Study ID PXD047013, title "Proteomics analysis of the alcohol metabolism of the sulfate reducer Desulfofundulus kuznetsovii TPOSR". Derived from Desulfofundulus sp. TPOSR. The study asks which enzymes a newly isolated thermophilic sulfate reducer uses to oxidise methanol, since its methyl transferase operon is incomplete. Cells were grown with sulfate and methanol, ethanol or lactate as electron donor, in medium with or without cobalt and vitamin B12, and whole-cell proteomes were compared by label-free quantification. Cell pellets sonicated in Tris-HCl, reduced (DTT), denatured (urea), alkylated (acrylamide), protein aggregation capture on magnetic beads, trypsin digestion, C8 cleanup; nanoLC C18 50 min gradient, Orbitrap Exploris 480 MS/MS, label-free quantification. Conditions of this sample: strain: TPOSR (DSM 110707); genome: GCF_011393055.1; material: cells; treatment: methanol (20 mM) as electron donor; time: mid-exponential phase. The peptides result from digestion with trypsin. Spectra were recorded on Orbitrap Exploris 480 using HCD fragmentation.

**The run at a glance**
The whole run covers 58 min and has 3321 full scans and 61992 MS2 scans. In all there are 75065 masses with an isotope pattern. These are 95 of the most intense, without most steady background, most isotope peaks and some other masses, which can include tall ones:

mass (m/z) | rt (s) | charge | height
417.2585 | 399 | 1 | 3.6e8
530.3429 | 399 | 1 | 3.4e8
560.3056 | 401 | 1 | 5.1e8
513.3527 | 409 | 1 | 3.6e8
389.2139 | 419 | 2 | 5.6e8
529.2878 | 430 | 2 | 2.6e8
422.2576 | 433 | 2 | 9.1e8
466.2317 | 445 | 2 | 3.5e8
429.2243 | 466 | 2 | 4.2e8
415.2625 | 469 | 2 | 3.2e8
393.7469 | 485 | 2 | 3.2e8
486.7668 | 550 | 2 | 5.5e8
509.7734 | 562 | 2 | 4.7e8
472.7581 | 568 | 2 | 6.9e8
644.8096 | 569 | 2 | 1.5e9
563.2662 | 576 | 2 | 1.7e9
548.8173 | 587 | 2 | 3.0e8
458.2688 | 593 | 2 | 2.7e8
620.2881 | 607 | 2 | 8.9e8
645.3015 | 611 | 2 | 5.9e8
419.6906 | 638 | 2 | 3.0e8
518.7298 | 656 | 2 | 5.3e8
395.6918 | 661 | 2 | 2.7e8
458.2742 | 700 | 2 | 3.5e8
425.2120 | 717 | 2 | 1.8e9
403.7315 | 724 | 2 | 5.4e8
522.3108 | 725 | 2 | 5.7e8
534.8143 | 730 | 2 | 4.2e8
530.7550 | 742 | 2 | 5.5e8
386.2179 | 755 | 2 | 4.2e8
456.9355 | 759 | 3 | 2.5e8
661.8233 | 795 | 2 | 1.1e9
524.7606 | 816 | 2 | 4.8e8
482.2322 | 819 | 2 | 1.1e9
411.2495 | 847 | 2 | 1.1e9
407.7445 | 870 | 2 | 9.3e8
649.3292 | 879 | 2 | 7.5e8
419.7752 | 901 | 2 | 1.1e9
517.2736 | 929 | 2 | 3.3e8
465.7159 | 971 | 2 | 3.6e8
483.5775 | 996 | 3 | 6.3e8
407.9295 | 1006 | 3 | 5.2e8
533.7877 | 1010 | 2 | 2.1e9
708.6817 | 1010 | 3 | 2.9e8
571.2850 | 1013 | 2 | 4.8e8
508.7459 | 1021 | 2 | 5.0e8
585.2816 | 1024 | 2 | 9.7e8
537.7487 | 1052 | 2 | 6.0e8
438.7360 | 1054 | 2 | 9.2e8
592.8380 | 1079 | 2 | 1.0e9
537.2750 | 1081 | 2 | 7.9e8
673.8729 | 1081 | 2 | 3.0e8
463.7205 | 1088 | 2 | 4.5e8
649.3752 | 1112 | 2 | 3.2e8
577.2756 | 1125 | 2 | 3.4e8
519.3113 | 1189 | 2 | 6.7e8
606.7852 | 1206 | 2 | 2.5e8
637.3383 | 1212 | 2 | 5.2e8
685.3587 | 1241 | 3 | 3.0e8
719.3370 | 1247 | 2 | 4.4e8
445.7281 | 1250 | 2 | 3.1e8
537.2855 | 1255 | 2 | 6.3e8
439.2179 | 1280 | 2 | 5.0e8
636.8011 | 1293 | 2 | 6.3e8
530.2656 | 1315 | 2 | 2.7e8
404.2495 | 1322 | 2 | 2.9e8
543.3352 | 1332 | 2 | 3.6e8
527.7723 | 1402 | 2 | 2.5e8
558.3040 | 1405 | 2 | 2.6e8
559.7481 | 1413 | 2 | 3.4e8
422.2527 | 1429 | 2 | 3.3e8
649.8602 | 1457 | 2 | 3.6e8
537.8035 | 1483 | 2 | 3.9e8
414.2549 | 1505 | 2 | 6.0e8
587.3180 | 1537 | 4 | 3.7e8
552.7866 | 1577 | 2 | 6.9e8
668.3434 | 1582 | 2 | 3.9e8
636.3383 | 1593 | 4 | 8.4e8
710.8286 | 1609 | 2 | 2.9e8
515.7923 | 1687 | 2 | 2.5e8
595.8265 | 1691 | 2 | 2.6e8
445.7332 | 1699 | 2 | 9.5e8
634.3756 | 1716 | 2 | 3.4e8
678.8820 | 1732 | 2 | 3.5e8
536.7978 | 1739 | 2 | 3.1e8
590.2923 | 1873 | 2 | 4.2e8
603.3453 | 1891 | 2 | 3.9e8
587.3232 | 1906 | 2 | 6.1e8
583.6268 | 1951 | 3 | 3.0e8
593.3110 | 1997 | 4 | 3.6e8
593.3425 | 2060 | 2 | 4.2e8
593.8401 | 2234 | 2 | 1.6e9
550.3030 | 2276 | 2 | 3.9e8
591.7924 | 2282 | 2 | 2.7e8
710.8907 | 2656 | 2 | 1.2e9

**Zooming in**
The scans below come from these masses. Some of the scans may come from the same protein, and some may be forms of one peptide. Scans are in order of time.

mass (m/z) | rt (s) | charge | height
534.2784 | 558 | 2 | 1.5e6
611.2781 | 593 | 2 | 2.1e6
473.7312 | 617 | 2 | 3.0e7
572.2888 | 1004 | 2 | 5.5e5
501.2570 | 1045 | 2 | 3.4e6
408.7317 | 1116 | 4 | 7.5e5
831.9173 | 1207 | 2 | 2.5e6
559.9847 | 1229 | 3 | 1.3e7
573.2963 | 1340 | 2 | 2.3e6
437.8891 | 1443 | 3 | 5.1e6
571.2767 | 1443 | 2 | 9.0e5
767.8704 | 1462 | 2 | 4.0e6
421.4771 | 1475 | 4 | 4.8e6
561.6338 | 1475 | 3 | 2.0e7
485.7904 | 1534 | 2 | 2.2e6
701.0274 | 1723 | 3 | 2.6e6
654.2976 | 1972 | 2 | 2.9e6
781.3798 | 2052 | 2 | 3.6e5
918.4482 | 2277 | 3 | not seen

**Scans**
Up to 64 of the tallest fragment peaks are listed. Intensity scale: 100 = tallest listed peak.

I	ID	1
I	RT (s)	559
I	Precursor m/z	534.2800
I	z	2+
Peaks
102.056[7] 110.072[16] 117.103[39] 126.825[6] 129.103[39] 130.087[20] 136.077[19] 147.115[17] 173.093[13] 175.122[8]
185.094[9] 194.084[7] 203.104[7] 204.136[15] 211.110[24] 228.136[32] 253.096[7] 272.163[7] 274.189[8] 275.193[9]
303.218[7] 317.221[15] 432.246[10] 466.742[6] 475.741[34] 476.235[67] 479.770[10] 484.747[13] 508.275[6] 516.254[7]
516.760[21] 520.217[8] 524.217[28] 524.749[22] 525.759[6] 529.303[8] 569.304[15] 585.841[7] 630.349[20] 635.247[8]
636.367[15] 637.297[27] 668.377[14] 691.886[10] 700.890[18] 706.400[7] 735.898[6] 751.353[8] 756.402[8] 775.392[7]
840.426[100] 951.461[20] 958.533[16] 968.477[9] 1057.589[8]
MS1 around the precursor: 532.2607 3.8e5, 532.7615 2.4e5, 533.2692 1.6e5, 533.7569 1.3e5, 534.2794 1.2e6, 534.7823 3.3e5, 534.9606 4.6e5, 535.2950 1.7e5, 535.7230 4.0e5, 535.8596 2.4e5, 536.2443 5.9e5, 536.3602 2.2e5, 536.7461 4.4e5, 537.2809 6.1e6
ID: VQGDVHDIGK (99%)
Protein: Cobalamin-binding protein (GFC01_15175, A0A6N7IU40, Desulfofundulus thermobenzoicus)
Identified fragments:
110.072  H immonium
129.103  y1-H2O
130.087  y1-NH3
147.115  y1
204.136  y2
211.110  b2-NH3
228.136  b2
253.096  HD internal
317.221  y3
432.246  y4
475.741  y9-H2O^2+
476.235  y9-NH3^2+
484.747  y9^2+
569.304  y5
668.377  y6
751.353  b7
840.426  y8
951.461  y9-NH3
968.477  y9

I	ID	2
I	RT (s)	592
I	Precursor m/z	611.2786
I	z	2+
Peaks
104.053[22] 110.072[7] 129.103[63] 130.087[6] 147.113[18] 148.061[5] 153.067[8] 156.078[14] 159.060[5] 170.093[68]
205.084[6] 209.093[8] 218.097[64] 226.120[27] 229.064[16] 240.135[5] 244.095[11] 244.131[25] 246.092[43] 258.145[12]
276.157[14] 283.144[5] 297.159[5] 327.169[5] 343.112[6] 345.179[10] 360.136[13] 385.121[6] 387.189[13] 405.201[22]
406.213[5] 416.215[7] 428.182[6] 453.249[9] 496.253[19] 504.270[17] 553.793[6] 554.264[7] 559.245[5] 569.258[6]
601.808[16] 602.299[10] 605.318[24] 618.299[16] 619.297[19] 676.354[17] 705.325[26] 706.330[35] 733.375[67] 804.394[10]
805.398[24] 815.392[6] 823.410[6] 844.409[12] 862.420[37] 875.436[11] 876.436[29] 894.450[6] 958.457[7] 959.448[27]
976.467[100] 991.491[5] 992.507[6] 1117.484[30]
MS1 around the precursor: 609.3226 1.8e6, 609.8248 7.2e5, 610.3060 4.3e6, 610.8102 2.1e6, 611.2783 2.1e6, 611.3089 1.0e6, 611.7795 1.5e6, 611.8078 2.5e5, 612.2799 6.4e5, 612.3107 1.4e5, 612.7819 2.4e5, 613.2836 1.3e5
ID: NMNEGATVEEK (99%)
Protein: Copper amine oxidase-like N-terminal domain-containing protein (GFC01_14915, A0A6N7IWI9, Desulfofundulus thermobenzoicus)
Identified fragments:
104.053  M immonium
129.103  y1-H2O
130.087  y1-NH3
147.113  y1
218.097  a2
229.064  b2-NH3
244.095  NE internal
246.092  b2
258.145  y2-H2O
276.157  y2
343.112  b3-NH3
360.136  b3
387.189  y3-H2O
405.201  y3
504.270  y4
605.318  y5
676.354  y6
733.375  y7
844.409  y8-H2O
862.420  y8
958.457  y9-H2O
959.448  y9-NH3
976.467  y9
Probable second peptide in the scan: DKTAVSPDQMK (2+), giving b2 244.131, b3 345.179, y3 406.213, b4 416.215, y5 618.299, y6 705.325, y7 804.394, y8 875.436

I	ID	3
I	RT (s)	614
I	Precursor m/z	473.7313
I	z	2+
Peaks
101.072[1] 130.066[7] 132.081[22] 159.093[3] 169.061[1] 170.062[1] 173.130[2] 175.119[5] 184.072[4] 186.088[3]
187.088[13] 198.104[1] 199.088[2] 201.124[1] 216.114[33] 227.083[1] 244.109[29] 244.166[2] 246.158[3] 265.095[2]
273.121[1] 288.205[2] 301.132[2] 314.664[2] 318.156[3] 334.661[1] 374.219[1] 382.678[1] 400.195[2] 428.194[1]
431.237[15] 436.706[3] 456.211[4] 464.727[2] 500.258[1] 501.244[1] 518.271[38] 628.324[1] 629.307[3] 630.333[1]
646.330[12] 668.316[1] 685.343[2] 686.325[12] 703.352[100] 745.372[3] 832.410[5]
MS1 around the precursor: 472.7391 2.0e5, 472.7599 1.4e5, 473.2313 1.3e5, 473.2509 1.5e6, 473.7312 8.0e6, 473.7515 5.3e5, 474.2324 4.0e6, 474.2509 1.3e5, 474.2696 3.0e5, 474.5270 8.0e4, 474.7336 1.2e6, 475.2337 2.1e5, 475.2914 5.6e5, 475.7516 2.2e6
ID: GWGQSGQAR (99%)
Protein: a variant or close relative of Copper amine oxidase-like N-terminal domain-containing protein (GFC01_14915, A0A6N7IWI9, Desulfofundulus thermobenzoicus)
Identified fragments:
101.072  Q immonium
159.093  W immonium
175.119  y1
186.088  GQ internal
216.114  a2
244.109  b2
246.158  y2
273.121  GQS internal
301.132  b3
314.664  y6-H2O^2+
374.219  y3
431.237  y4
436.706  y8-NH3^2+
464.727  precursor-H2O^2+
500.258  y5-H2O
501.244  y5-NH3
518.271  y5
628.324  y6-H2O
629.307  y6-NH3
646.330  y6
685.343  y7-H2O
686.325  y7-NH3
703.352  y7

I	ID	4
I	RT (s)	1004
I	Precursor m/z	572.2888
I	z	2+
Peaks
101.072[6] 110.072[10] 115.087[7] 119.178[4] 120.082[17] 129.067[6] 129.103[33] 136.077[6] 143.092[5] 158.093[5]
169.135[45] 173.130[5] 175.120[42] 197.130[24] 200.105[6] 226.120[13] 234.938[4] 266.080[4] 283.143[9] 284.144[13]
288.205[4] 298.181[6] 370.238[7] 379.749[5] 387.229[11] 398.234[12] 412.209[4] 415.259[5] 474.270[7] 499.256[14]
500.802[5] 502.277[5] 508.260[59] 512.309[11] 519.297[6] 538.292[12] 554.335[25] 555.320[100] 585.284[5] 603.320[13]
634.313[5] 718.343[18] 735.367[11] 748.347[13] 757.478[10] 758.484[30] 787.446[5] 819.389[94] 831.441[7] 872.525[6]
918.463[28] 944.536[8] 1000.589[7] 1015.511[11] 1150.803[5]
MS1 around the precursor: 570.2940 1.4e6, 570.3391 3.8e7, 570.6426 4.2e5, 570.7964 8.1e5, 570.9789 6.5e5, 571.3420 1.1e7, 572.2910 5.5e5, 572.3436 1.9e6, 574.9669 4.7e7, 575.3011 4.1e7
ID: GAPVTDEIADR (99%)
Protein: Cobalamin-binding protein (GFC01_15175, A0A6N7IU40, Desulfofundulus thermobenzoicus)
Identified fragments:
101.072  a2
129.067  b2
158.093  y1-NH3
175.120  y1
226.120  b3
474.270  y4
499.256  y9-H2O^2+
508.260  y9^2+
603.320  y5
718.343  y6
819.389  y7
918.463  y8
1015.511  y9

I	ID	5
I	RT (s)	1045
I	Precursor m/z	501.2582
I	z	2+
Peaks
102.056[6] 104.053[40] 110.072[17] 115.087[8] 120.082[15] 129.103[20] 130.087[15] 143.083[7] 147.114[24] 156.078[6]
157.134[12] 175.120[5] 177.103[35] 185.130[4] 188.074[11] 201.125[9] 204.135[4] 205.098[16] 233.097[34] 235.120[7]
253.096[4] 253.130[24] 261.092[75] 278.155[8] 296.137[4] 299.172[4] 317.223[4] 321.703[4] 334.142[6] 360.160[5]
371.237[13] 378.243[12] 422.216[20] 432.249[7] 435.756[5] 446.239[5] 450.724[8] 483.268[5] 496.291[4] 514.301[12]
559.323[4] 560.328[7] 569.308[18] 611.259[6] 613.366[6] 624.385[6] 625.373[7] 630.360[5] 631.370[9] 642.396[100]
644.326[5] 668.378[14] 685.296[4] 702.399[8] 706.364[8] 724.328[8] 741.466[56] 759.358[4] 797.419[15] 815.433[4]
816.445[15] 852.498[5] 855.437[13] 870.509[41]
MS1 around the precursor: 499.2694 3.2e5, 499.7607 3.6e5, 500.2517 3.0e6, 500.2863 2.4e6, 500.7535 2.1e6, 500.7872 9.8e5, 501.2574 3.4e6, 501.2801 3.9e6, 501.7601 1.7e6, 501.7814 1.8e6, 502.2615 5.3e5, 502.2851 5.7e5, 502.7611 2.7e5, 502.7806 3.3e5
ID: GFEVHDLGK (99%)
Protein: Cobalamin-binding protein (GFC01_15175, A0A6N7IU40, Desulfofundulus thermobenzoicus)
Identified fragments:
102.056  E immonium
110.072  H immonium
120.082  F immonium
129.103  y1-H2O
130.087  y1-NH3
147.114  y1
177.103  a2
204.135  y2
205.098  b2
317.223  y3
334.142  b3
432.249  y4
569.308  y5
668.378  y6
685.296  b6
797.419  y7

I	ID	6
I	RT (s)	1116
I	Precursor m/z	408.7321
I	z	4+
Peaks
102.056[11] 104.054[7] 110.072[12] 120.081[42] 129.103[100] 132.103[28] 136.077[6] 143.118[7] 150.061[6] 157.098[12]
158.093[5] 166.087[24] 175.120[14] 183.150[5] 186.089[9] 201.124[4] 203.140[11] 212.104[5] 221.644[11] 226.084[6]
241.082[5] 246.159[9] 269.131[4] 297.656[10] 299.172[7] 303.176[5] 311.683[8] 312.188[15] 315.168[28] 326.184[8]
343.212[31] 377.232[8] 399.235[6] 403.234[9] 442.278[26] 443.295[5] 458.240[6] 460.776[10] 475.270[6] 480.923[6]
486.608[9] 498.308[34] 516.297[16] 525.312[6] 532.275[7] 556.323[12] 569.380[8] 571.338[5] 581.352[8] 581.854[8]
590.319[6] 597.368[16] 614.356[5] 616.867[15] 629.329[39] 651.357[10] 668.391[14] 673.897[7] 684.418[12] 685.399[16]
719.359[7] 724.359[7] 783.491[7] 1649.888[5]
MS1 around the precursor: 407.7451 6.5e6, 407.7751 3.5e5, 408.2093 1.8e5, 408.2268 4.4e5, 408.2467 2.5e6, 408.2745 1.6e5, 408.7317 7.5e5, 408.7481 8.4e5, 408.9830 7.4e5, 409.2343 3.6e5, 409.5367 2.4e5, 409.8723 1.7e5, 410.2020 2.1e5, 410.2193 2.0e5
ID: GVENALQHVKNPVAR (98%)
Protein: Copper amine oxidase-like N-terminal domain-containing protein (GFC01_14915, A0A6N7IWI9, Desulfofundulus thermobenzoicus)
Identified fragments:
102.056  E immonium
110.072  H immonium
129.103  a2
157.098  b2
158.093  y1-NH3
175.120  y1
221.644  y4^2+
246.159  y2
299.172  NAL internal
442.278  y4
460.776  y8^2+
486.608  b14^3+
516.297  y9-NH3^2+
556.323  y5
581.352  y10^2+
581.854  y10^2+ iso1
616.867  y11^2+
673.897  y12^2+
684.418  y6
783.491  y7

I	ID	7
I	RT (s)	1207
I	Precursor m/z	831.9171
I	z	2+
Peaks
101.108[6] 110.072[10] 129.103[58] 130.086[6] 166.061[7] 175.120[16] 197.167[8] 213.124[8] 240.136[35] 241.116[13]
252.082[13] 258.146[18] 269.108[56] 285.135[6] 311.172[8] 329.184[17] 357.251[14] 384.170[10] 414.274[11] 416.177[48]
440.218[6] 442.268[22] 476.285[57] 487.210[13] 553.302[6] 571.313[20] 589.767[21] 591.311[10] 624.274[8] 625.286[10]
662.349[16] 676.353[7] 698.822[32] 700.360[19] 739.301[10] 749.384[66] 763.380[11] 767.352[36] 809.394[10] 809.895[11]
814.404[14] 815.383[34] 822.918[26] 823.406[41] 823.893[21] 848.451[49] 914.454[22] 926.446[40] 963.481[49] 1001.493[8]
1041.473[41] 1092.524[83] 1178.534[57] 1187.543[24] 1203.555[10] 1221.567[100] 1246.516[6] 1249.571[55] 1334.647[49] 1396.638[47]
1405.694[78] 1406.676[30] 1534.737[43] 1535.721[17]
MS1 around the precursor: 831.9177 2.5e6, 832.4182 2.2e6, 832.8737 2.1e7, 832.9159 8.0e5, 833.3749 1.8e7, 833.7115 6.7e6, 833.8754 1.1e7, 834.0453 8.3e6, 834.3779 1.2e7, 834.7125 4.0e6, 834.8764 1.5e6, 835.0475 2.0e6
ID: KEALEEDVSADSLTR (99%)
Protein: Copper amine oxidase-like N-terminal domain-containing protein (GFC01_14915, A0A6N7IWI9, Desulfofundulus thermobenzoicus)
Identified fragments:
101.108  a1
175.120  y1
240.136  b2-H2O
241.116  b2-NH3
258.146  b2
311.172  b3-H2O
329.184  b3
414.274  a4
442.268  b4
476.285  y4
487.210  LEED internal
553.302  b5-H2O
571.313  b5
591.311  y5
662.349  y6
700.360  b6
749.384  y7
815.383  b7
822.918  precursor-H2O^2+
823.406  precursor-NH3^2+
848.451  y8
914.454  b8
963.481  y9
1001.493  b9
1092.524  y10
1187.543  b11
1203.555  y11-H2O
1221.567  y11
1334.647  y12
1405.694  y13
1534.737  y14

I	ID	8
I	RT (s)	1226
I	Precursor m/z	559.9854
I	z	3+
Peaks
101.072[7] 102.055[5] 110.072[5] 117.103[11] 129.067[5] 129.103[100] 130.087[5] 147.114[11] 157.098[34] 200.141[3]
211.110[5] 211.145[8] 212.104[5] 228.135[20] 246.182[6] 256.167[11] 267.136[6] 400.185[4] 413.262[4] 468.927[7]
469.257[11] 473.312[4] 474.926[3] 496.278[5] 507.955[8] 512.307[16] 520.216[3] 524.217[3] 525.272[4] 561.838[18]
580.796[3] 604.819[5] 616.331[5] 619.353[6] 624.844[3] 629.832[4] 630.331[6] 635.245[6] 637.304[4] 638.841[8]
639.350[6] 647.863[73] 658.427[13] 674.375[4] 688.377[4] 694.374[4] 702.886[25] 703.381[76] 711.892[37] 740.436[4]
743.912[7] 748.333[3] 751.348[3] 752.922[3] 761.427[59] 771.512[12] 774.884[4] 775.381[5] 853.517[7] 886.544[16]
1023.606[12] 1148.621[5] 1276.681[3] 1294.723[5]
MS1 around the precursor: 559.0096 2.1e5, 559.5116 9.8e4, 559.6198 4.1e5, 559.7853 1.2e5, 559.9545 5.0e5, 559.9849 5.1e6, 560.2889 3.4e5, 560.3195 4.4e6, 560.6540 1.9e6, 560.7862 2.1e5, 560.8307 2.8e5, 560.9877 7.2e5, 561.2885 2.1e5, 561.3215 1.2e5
ID: GVVQGDVHDIGKNLVK (99%)
Protein: Cobalamin-binding protein (GFC01_15175, A0A6N7IU40, Desulfofundulus thermobenzoicus)
Identified fragments:
101.072  Q immonium
110.072  H immonium
129.103  a2
130.087  y1-NH3
147.114  y1
157.098  b2
200.141  VQ-CO internal
228.135  VQ internal
246.182  y2
256.167  b3
400.185  VQGD internal
473.312  y4
507.955  y14^3+
512.307  y9^2+
561.838  y10^2+
619.353  y11^2+
639.350  y12-NH3^2+
647.863  y12^2+
658.427  y6
702.886  y13-H2O^2+
703.381  y13-NH3^2+
711.892  y13^2+
761.427  y14^2+
771.512  y7
775.381  b8-NH3
886.544  y8
1023.606  y9
1294.723  y12

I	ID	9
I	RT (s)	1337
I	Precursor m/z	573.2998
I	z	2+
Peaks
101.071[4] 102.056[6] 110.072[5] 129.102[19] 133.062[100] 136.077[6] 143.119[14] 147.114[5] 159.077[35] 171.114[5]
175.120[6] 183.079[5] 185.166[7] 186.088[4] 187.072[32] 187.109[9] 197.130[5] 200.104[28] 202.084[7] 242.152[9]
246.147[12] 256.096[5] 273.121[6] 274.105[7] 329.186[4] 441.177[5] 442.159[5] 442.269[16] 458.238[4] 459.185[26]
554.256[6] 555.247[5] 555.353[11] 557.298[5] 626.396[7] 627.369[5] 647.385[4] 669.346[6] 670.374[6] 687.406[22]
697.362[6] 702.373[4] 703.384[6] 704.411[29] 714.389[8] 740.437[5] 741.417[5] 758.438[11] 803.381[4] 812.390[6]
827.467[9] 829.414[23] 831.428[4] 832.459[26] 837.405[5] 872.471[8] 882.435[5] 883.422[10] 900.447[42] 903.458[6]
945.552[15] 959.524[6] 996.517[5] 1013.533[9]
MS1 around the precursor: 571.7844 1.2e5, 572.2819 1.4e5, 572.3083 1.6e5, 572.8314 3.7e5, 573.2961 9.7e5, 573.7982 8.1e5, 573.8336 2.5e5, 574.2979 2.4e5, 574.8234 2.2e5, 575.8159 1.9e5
ID: DASNALKEAIN (99%)
Protein: a variant or close relative of Cobalamin-binding protein (GFC01_15175, A0A6N7IU40, Desulfofundulus thermobenzoicus)
Identified fragments:
102.056  E immonium
133.062  y1
159.077  a2
186.088  NA internal
187.072  b2
202.084  SN internal
246.147  y2
256.096  b3-H2O
273.121  ASN internal
274.105  b3
329.186  KEA internal
441.177  b5-H2O
442.159  b5-NH3
442.269  ALKE internal
459.185  b5
554.256  b6-H2O
555.247  b6-NH3
557.298  y5-NH3
670.374  y6-NH3
687.406  y6
740.437  y7-H2O
741.417  y7-NH3
758.438  y7
812.390  b8-NH3
829.414  b8
882.435  b9-H2O
883.422  b9-NH3
900.447  b9
959.524  y9
1013.533  b10

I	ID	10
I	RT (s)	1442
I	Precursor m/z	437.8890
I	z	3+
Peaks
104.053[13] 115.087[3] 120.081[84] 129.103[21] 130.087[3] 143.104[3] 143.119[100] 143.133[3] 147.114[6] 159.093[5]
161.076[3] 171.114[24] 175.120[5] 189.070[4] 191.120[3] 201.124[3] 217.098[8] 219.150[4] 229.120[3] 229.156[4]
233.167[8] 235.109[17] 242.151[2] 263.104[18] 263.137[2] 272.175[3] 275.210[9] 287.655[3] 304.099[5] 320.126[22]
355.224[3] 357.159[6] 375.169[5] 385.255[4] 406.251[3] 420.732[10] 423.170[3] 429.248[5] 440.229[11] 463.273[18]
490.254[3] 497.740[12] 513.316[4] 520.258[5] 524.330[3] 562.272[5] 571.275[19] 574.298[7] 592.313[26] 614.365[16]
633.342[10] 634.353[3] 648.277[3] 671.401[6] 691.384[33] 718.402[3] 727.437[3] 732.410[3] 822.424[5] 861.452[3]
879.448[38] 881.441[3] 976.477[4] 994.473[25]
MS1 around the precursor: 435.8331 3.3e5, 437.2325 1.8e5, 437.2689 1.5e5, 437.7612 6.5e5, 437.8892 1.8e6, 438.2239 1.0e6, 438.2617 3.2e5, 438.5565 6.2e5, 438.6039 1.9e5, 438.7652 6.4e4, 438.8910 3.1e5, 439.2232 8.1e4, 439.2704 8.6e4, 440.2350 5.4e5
ID: AVFDGMVEGMKK (99%)
Protein: Cobalamin-binding protein (GFC01_15175, A0A6N7IU40, Desulfofundulus thermobenzoicus)
Identified fragments:
104.053  M immonium
120.081  F immonium
129.103  y1-H2O
130.087  y1-NH3
143.119  a2
147.114  y1
161.076  GM-CO internal
171.114  b2
189.070  GM internal
201.124  VE-CO internal
229.120  VE internal
235.109  FD-CO internal
263.104  FD internal
275.210  y2
287.655  y5-H2O^2+
304.099  DGM internal
320.126  FDG internal
406.251  y3
440.229  y8^2+
463.273  y4
497.740  y9^2+
562.272  y10-H2O^2+
571.275  y10^2+
574.298  y5-H2O
592.313  y5
691.384  y6
822.424  y7
879.448  y8
994.473  y9

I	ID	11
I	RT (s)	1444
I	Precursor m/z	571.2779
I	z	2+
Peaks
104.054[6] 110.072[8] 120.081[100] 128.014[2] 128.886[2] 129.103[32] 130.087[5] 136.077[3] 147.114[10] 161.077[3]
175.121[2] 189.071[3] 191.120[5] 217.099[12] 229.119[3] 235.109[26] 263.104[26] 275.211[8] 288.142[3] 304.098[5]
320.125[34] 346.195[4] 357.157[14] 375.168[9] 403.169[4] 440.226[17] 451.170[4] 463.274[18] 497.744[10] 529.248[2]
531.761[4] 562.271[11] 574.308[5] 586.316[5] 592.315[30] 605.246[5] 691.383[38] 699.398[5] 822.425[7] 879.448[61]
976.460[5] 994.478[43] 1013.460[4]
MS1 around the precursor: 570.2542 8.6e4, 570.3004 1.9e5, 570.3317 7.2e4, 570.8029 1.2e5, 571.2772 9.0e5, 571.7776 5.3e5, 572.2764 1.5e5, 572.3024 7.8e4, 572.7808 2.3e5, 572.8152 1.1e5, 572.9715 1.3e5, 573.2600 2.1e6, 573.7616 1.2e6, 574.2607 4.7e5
Against scan 10, the neutral mass is about 170.10 Da lighter. The two peak together, so the shorter may have broken off the longer in the ion source. Shared peaks include that scan's y4, y5, y6, y7, y8, y8^2+, y9 and y9^2+.
ID: FDGMVEGMKK (99%)
Protein: Cobalamin-binding protein (GFC01_15175, A0A6N7IU40, Desulfofundulus thermobenzoicus)
Identified fragments:
104.054  M immonium
120.081  F immonium
129.103  y1-H2O
130.087  y1-NH3
147.114  y1
161.077  GM-CO internal
189.071  GM internal
229.119  VE internal
235.109  a2
263.104  b2
275.211  y2
288.142  GMV internal
304.098  DGM internal
320.125  b3
346.195  y6^2+
403.169  DGMV internal
440.226  y8^2+
451.170  b4
463.274  y4
497.744  y9^2+
562.271  precursor-H2O^2+
574.308  y5-H2O
592.315  y5
691.383  y6
822.425  y7
879.448  y8
976.460  y9-H2O
994.478  y9

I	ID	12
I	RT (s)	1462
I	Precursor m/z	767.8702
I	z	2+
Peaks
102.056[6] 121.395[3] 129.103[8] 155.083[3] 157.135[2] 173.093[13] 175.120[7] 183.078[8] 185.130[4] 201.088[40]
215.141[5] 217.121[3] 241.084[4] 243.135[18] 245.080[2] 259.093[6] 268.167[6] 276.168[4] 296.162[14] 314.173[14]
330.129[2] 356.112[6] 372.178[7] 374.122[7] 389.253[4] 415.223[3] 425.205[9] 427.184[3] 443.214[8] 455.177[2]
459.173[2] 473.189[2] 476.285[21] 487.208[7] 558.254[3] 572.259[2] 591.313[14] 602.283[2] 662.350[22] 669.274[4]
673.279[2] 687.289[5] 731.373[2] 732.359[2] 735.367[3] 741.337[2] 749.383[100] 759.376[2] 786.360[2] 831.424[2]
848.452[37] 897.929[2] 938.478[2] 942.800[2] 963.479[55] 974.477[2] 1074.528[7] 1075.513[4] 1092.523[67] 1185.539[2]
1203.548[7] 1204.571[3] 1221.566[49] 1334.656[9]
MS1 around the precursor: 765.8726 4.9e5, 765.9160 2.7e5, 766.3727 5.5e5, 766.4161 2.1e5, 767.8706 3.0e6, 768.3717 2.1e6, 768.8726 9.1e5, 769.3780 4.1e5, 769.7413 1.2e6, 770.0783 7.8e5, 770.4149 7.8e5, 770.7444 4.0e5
Relative to scan 7, the neutral mass is about 128.09 Da lighter. Recurring here: scan 7's y5, y6, y7, y8, y9, y10, y11 and y12. Moved by the same mass: that scan's b3 to 201.088 (b2 here), b4 to 314.173 (b3 here), b5 to 443.214 (b4 here), b6 to 572.259 (b5 here), b7 to 687.289 (b6 here).
ID: EALEEDVSADSLTR (99%)
Protein: Copper amine oxidase-like N-terminal domain-containing protein (GFC01_14915, A0A6N7IWI9, Desulfofundulus thermobenzoicus)
Identified fragments:
102.056  a1
157.135  AL-CO internal
173.093  a2
175.120  y1
183.078  b2-H2O
185.130  AL internal
201.088  b2
215.141  LT internal
241.084  EE-H2O internal
243.135  LE internal
245.080  ED internal
259.093  EE internal
276.168  y2
296.162  b3-H2O
314.173  b3
356.112  EED-H2O internal
372.178  LEE internal
374.122  EED internal
389.253  y3
415.223  a4
425.205  b4-H2O
443.214  b4
473.189  EEDV internal
476.285  y4
487.208  LEED internal
572.259  b5
591.313  y5
602.283  y11-H2O^2+
662.350  y6
669.274  b6-H2O
687.289  b6
731.373  y7-H2O
732.359  y7-NH3
749.383  y7
786.360  b7
831.424  y8-NH3
848.452  y8
963.479  y9
1092.523  y10
1203.548  y11-H2O
1221.566  y11
1334.656  y12

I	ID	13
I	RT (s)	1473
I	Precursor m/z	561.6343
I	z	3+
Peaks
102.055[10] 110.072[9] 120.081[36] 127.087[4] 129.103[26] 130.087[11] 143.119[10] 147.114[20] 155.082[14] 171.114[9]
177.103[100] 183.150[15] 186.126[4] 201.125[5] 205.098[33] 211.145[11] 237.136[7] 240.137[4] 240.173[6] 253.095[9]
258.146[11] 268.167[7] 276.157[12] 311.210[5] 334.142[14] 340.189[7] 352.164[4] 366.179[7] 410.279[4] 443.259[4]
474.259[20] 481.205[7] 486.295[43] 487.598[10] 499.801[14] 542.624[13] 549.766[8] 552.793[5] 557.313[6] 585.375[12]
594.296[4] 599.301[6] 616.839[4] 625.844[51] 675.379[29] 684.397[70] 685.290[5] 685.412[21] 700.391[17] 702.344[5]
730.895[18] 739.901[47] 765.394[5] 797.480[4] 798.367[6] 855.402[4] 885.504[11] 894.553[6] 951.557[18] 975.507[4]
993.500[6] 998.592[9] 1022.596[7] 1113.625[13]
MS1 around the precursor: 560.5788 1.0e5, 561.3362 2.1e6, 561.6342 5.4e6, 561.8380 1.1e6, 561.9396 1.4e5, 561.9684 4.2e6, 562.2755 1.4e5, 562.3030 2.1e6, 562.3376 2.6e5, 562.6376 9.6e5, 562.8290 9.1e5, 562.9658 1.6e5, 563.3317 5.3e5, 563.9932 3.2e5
Against scan 5, this peptide measures about 681.38 Da heavier. Recurring here: scan 5's b2, b3 and y1. Shifted by that mass: that scan's y2 to 885.504 (y8 here), y3 to 998.592 (y9 here), y4 to 1113.625 (y10 here).
ID: GFEVHDLGKDVPLEK (99%)
Protein: Cobalamin-binding protein (GFC01_15175, A0A6N7IU40, Desulfofundulus thermobenzoicus)
Identified fragments:
102.055  E immonium
110.072  H immonium
120.081  F immonium
129.103  y1-H2O
130.087  y1-NH3
143.119  LG-CO internal
147.114  y1
171.114  LG internal
177.103  a2
183.150  PL-CO internal
186.126  GK internal
205.098  b2
211.145  PL internal
237.136  VH internal
253.095  HD internal
258.146  y2-H2O
276.157  y2
334.142  b3
340.189  PLE internal
352.164  VHD internal
366.179  EVH internal
443.259  y8^2+
481.205  EVHD internal
486.295  y4
499.801  y9^2+
542.624  y14^3+
549.766  b10^2+
557.313  y10^2+
599.301  b11^2+
616.839  y11-H2O^2+
625.844  y11^2+
675.379  y12^2+
700.391  y6
730.895  y13-H2O^2+
739.901  y13^2+
855.402  b8
885.504  y8
998.592  y9
1113.625  y10

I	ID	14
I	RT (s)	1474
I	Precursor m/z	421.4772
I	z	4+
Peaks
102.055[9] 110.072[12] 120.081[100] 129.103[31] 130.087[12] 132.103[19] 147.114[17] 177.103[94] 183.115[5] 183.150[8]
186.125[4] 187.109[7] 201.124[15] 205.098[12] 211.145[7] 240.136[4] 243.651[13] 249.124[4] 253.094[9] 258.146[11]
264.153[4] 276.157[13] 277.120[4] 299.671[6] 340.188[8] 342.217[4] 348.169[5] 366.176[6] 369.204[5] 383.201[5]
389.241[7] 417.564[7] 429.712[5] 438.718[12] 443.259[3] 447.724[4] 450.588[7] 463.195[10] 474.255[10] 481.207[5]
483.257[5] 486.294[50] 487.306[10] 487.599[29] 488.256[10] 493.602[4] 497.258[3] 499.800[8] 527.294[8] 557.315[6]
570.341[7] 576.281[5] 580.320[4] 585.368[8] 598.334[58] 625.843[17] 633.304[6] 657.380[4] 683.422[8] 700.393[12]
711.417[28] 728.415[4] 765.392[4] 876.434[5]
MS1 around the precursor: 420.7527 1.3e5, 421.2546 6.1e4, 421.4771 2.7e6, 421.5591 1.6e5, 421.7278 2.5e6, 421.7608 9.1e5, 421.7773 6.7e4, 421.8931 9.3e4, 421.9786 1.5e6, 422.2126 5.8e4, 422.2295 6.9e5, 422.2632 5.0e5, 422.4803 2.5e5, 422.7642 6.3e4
The same neutral mass as scan 13, at another charge and at about the same time. Recurring here: that scan's y1, y2, y4, y6, y8^2+, y9^2+, y10^2+ and y11^2+.
ID: GFEVHDLGKDVPLEK (99%)
Protein: Cobalamin-binding protein (GFC01_15175, A0A6N7IU40, Desulfofundulus thermobenzoicus)
Identified fragments:
102.055  E immonium
110.072  H immonium
120.081  F immonium
129.103  y1-H2O
130.087  y1-NH3
147.114  y1
177.103  a2
183.150  PL-CO internal
186.125  GK internal
205.098  b2
211.145  PL internal
243.651  y4^2+
249.124  FE-CO internal
253.094  HD internal
258.146  y2-H2O
276.157  y2
277.120  FE internal
340.188  PLE internal
348.169  EVH-H2O internal
366.176  EVH internal
389.241  y3
417.564  y11^3+
443.259  y8^2+
450.588  y12^3+
481.207  EVHD internal
486.294  y4
493.602  y13^3+
499.800  y9^2+
557.315  y10^2+
585.368  y5
625.843  y11^2+
700.393  y6

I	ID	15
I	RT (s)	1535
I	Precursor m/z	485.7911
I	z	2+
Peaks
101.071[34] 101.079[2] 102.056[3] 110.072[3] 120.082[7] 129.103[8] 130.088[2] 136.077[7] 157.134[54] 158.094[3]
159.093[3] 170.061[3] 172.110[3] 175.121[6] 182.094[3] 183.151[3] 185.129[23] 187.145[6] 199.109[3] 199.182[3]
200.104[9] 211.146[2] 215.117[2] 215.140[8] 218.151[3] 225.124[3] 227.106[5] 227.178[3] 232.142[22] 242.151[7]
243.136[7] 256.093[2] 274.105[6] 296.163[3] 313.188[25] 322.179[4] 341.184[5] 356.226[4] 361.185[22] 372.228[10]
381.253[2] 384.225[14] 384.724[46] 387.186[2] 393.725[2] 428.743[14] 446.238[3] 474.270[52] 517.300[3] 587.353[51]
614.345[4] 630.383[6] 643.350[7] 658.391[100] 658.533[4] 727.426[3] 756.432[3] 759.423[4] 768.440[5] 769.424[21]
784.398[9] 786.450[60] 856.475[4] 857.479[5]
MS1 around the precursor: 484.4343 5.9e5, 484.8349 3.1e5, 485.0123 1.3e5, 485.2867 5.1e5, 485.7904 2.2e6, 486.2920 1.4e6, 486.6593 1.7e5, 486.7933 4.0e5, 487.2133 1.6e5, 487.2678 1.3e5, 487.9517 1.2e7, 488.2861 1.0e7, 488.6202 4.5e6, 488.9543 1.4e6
ID: ALQAILEGR (99%)
Protein: Copper amine oxidase-like N-terminal domain-containing protein (GFC01_14915, A0A6N7IWI9, Desulfofundulus thermobenzoicus)
Identified fragments:
101.071  Q immonium
102.056  E immonium
157.134  a2
158.094  y1-NH3
172.110  QA-CO internal
175.121  y1
185.129  b2
199.182  IL-CO internal
200.104  QA internal
215.117  y2-NH3
215.140  LE-CO internal
225.124  LE-H2O internal
227.178  IL internal
232.142  y2
242.151  LQ internal
243.136  LE internal
296.163  b3-NH3
313.188  b3
361.185  y3
384.225  b4
384.724  y7-H2O^2+
393.725  y7^2+
474.270  y4
587.353  y5
658.391  y6
768.440  y7-H2O
769.424  y7-NH3
786.450  y7

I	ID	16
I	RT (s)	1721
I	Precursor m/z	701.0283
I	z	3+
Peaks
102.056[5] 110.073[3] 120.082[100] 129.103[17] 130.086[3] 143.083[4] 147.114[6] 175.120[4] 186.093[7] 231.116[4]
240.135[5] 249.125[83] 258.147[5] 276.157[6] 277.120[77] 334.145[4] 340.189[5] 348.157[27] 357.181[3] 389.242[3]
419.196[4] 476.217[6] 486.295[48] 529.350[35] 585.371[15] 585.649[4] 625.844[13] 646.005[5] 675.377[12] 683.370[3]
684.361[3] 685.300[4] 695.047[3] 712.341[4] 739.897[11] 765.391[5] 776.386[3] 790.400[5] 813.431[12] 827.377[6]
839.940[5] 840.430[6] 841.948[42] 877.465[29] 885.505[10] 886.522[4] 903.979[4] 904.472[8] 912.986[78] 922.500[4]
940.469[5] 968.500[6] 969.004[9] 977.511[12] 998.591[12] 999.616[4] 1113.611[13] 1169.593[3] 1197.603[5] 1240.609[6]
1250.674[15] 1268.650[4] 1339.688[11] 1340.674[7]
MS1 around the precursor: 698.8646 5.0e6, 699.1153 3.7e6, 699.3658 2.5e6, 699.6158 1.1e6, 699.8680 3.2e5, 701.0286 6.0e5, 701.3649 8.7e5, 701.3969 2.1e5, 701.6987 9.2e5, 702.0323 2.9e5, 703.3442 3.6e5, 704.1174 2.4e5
Relative to scan 13, this peptide measures about 418.18 Da heavier. Recurring here: that scan's y2, y4, y8, y9, y10, y11^2+, y12^2+ and y13^2+.
ID: FEAAGFEVHDLGKDVPLEK (99%)
Protein: Cobalamin-binding protein (GFC01_15175, A0A6N7IU40, Desulfofundulus thermobenzoicus)
Identified fragments:
102.056  E immonium
110.073  H immonium
120.082  F immonium
129.103  y1-H2O
130.086  y1-NH3
143.083  AA internal
147.114  y1
249.125  a2
258.147  y2-H2O
276.157  y2
277.120  b2
334.145  GFE internal
340.189  PLE internal
348.157  b3
389.242  y3
419.196  b4
476.217  b5
486.295  y4
585.371  y5
625.844  y11^2+
675.377  y12^2+
683.370  y6-NH3
739.897  y13^2+
813.431  y14^2+
841.948  y15^2+
877.465  y16^2+
885.505  y8
903.979  y17-H2O^2+
904.472  b17-H2O^2+
912.986  y17^2+
968.500  y18-H2O^2+
969.004  y18-NH3^2+
977.511  y18^2+
998.591  y9
1113.611  y10
1250.674  y11

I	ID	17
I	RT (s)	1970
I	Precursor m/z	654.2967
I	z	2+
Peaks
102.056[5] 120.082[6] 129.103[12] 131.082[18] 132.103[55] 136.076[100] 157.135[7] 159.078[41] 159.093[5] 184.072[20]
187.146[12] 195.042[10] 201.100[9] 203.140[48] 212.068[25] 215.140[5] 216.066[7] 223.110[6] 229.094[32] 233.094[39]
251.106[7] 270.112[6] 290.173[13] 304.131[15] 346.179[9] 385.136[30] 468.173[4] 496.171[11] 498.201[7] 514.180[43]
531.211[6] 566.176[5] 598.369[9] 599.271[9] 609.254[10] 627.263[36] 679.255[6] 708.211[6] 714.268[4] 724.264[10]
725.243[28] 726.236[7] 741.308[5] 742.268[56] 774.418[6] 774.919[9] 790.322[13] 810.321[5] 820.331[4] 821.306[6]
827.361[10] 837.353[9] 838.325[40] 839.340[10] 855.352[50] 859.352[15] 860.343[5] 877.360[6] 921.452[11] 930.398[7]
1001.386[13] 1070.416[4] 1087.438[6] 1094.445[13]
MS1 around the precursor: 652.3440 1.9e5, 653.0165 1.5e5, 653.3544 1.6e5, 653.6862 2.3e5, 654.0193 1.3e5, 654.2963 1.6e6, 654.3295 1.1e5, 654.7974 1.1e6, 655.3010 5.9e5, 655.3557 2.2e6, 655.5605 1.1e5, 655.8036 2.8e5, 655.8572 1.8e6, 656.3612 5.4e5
ID: NNPGDDEIYSAL (99%)
Protein: Copper amine oxidase-like N-terminal domain-containing protein (GFC01_14915, A0A6N7IWI9, Desulfofundulus thermobenzoicus)
Identified fragments:
102.056  E immonium
131.082  SA-CO internal
132.103  y1
136.076  Y immonium
159.078  SA internal
201.100  a2
203.140  y2
212.068  b2-NH3
223.110  YS-CO internal
229.094  b2
233.094  YS-H2O internal
251.106  YS internal
270.112  PGD internal
290.173  y3
385.136  PGDD internal
498.201  b5
514.180  PGDDE internal
627.263  PGDDEI internal
724.264  b7-H2O
725.243  b7-NH3
742.268  b7
827.361  a8
838.325  b8-NH3
855.352  b8
1001.386  b9-NH3
1087.438  b10-H2O

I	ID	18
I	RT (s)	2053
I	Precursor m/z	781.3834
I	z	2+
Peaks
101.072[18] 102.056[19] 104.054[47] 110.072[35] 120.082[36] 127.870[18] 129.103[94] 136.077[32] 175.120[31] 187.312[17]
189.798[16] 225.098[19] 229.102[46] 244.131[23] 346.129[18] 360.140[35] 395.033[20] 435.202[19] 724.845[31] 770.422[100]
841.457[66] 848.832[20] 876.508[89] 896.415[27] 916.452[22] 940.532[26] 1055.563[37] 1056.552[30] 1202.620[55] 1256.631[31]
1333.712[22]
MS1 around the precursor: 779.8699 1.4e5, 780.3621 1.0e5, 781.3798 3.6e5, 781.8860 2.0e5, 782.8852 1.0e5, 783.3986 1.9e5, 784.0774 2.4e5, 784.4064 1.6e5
ID: MPMFDVAPVVENGR (99%)
Protein: Copper amine oxidase-like N-terminal domain-containing protein (GFC01_14915, A0A6N7IWI9, Desulfofundulus thermobenzoicus)
Identified fragments:
102.056  E immonium
104.054  M immonium
120.082  F immonium
175.120  y1
229.102  b2
360.140  b3
770.422  y7
841.457  y8
940.532  y9
1055.563  y10
1202.620  y11

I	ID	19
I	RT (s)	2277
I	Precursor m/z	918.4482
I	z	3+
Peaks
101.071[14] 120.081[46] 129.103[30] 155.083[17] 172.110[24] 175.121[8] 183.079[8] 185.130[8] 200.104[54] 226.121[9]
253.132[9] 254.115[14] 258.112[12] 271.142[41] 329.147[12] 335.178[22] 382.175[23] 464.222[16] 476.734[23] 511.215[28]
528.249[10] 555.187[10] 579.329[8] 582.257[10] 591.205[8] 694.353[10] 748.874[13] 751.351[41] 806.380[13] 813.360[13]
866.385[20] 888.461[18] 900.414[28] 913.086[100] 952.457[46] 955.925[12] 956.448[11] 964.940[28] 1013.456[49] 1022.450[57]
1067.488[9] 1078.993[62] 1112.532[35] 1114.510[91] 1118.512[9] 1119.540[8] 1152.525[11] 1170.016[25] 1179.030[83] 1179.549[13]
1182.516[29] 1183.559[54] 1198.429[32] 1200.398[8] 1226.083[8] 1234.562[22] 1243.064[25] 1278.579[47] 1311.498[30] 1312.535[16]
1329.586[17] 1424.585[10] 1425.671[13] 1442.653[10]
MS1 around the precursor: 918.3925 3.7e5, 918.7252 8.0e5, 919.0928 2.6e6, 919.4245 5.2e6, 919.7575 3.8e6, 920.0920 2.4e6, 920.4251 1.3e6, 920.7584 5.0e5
ID: QAAQEALDEGMDANKAVFEGLVEGMK as its M+2 isotope (90%)
Protein: a variant or close relative of Cobalamin-binding protein (GFC01_15175, A0A6N7IU40, Desulfofundulus thermobenzoicus)
Identified fragments:
101.071  a1
120.081  F immonium
129.103  y1-H2O
172.110  a2
183.079  b2-NH3
200.104  b2
253.132  b3-H2O
254.115  b3-NH3
271.142  b3
329.147  AQE internal
335.178  y3
382.175  b4-NH3
464.222  y4
511.215  b5-NH3
528.249  b5
582.257  b6-NH3
694.353  b7-H2O
813.360  b16-H2O^2+
956.448  b9
1013.456  b10
1112.532  y21^2+
1312.535  b13-H2O

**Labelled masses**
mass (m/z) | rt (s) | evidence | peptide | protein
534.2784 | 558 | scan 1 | VQGDVHDIGK | Cobalamin-binding protein (A0A6N7IU40)
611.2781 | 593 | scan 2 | NMNEGATVEEK | Copper amine oxidase-like N-terminal domain-containing protein (A0A6N7IWI9)
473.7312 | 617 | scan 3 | GWGQSGQAR | a variant or close relative of Copper amine oxidase-like N-terminal domain-containing protein (A0A6N7IWI9)
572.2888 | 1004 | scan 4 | GAPVTDEIADR | Cobalamin-binding protein (A0A6N7IU40)
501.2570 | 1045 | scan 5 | GFEVHDLGK | Cobalamin-binding protein (A0A6N7IU40)
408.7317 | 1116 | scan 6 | GVENALQHVKNPVAR | Copper amine oxidase-like N-terminal domain-containing protein (A0A6N7IWI9)
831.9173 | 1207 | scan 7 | KEALEEDVSADSLTR | Copper amine oxidase-like N-terminal domain-containing protein (A0A6N7IWI9)
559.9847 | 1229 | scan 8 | GVVQGDVHDIGKNLVK | Cobalamin-binding protein (A0A6N7IU40)
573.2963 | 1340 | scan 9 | DASNALKEAIN | a variant or close relative of Cobalamin-binding protein (A0A6N7IU40)
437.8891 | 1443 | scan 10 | AVFDGMVEGMKK | Cobalamin-binding protein (A0A6N7IU40)
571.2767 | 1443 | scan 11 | FDGMVEGMKK | Cobalamin-binding protein (A0A6N7IU40)
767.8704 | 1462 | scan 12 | EALEEDVSADSLTR | Copper amine oxidase-like N-terminal domain-containing protein (A0A6N7IWI9)
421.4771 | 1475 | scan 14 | GFEVHDLGKDVPLEK | Cobalamin-binding protein (A0A6N7IU40)
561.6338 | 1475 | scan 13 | GFEVHDLGKDVPLEK | Cobalamin-binding protein (A0A6N7IU40)
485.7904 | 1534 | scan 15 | ALQAILEGR | Copper amine oxidase-like N-terminal domain-containing protein (A0A6N7IWI9)
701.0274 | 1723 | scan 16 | FEAAGFEVHDLGKDVPLEK | Cobalamin-binding protein (A0A6N7IU40)
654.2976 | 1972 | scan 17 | NNPGDDEIYSAL | Copper amine oxidase-like N-terminal domain-containing protein (A0A6N7IWI9)
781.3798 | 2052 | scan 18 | MPMFDVAPVVENGR | Copper amine oxidase-like N-terminal domain-containing protein (A0A6N7IWI9)
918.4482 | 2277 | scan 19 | QAAQEALDEGMDANKAVFEGLVEGMK as its M+2 isotope | a variant or close relative of Cobalamin-binding protein (A0A6N7IU40)

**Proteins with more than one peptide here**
- Scans 1, 4, 5, 8, 9, 10, 11, 13, 14, 16 and 19: 10 peptides of Cobalamin-binding protein (GFC01_15175, A0A6N7IU40, Desulfofundulus thermobenzoicus) or of its close relatives.
- Scans 2, 3, 6, 7, 12, 15, 17 and 18: 8 peptides of Copper amine oxidase-like N-terminal domain-containing protein (GFC01_14915, A0A6N7IWI9, Desulfofundulus thermobenzoicus) or of its close relatives.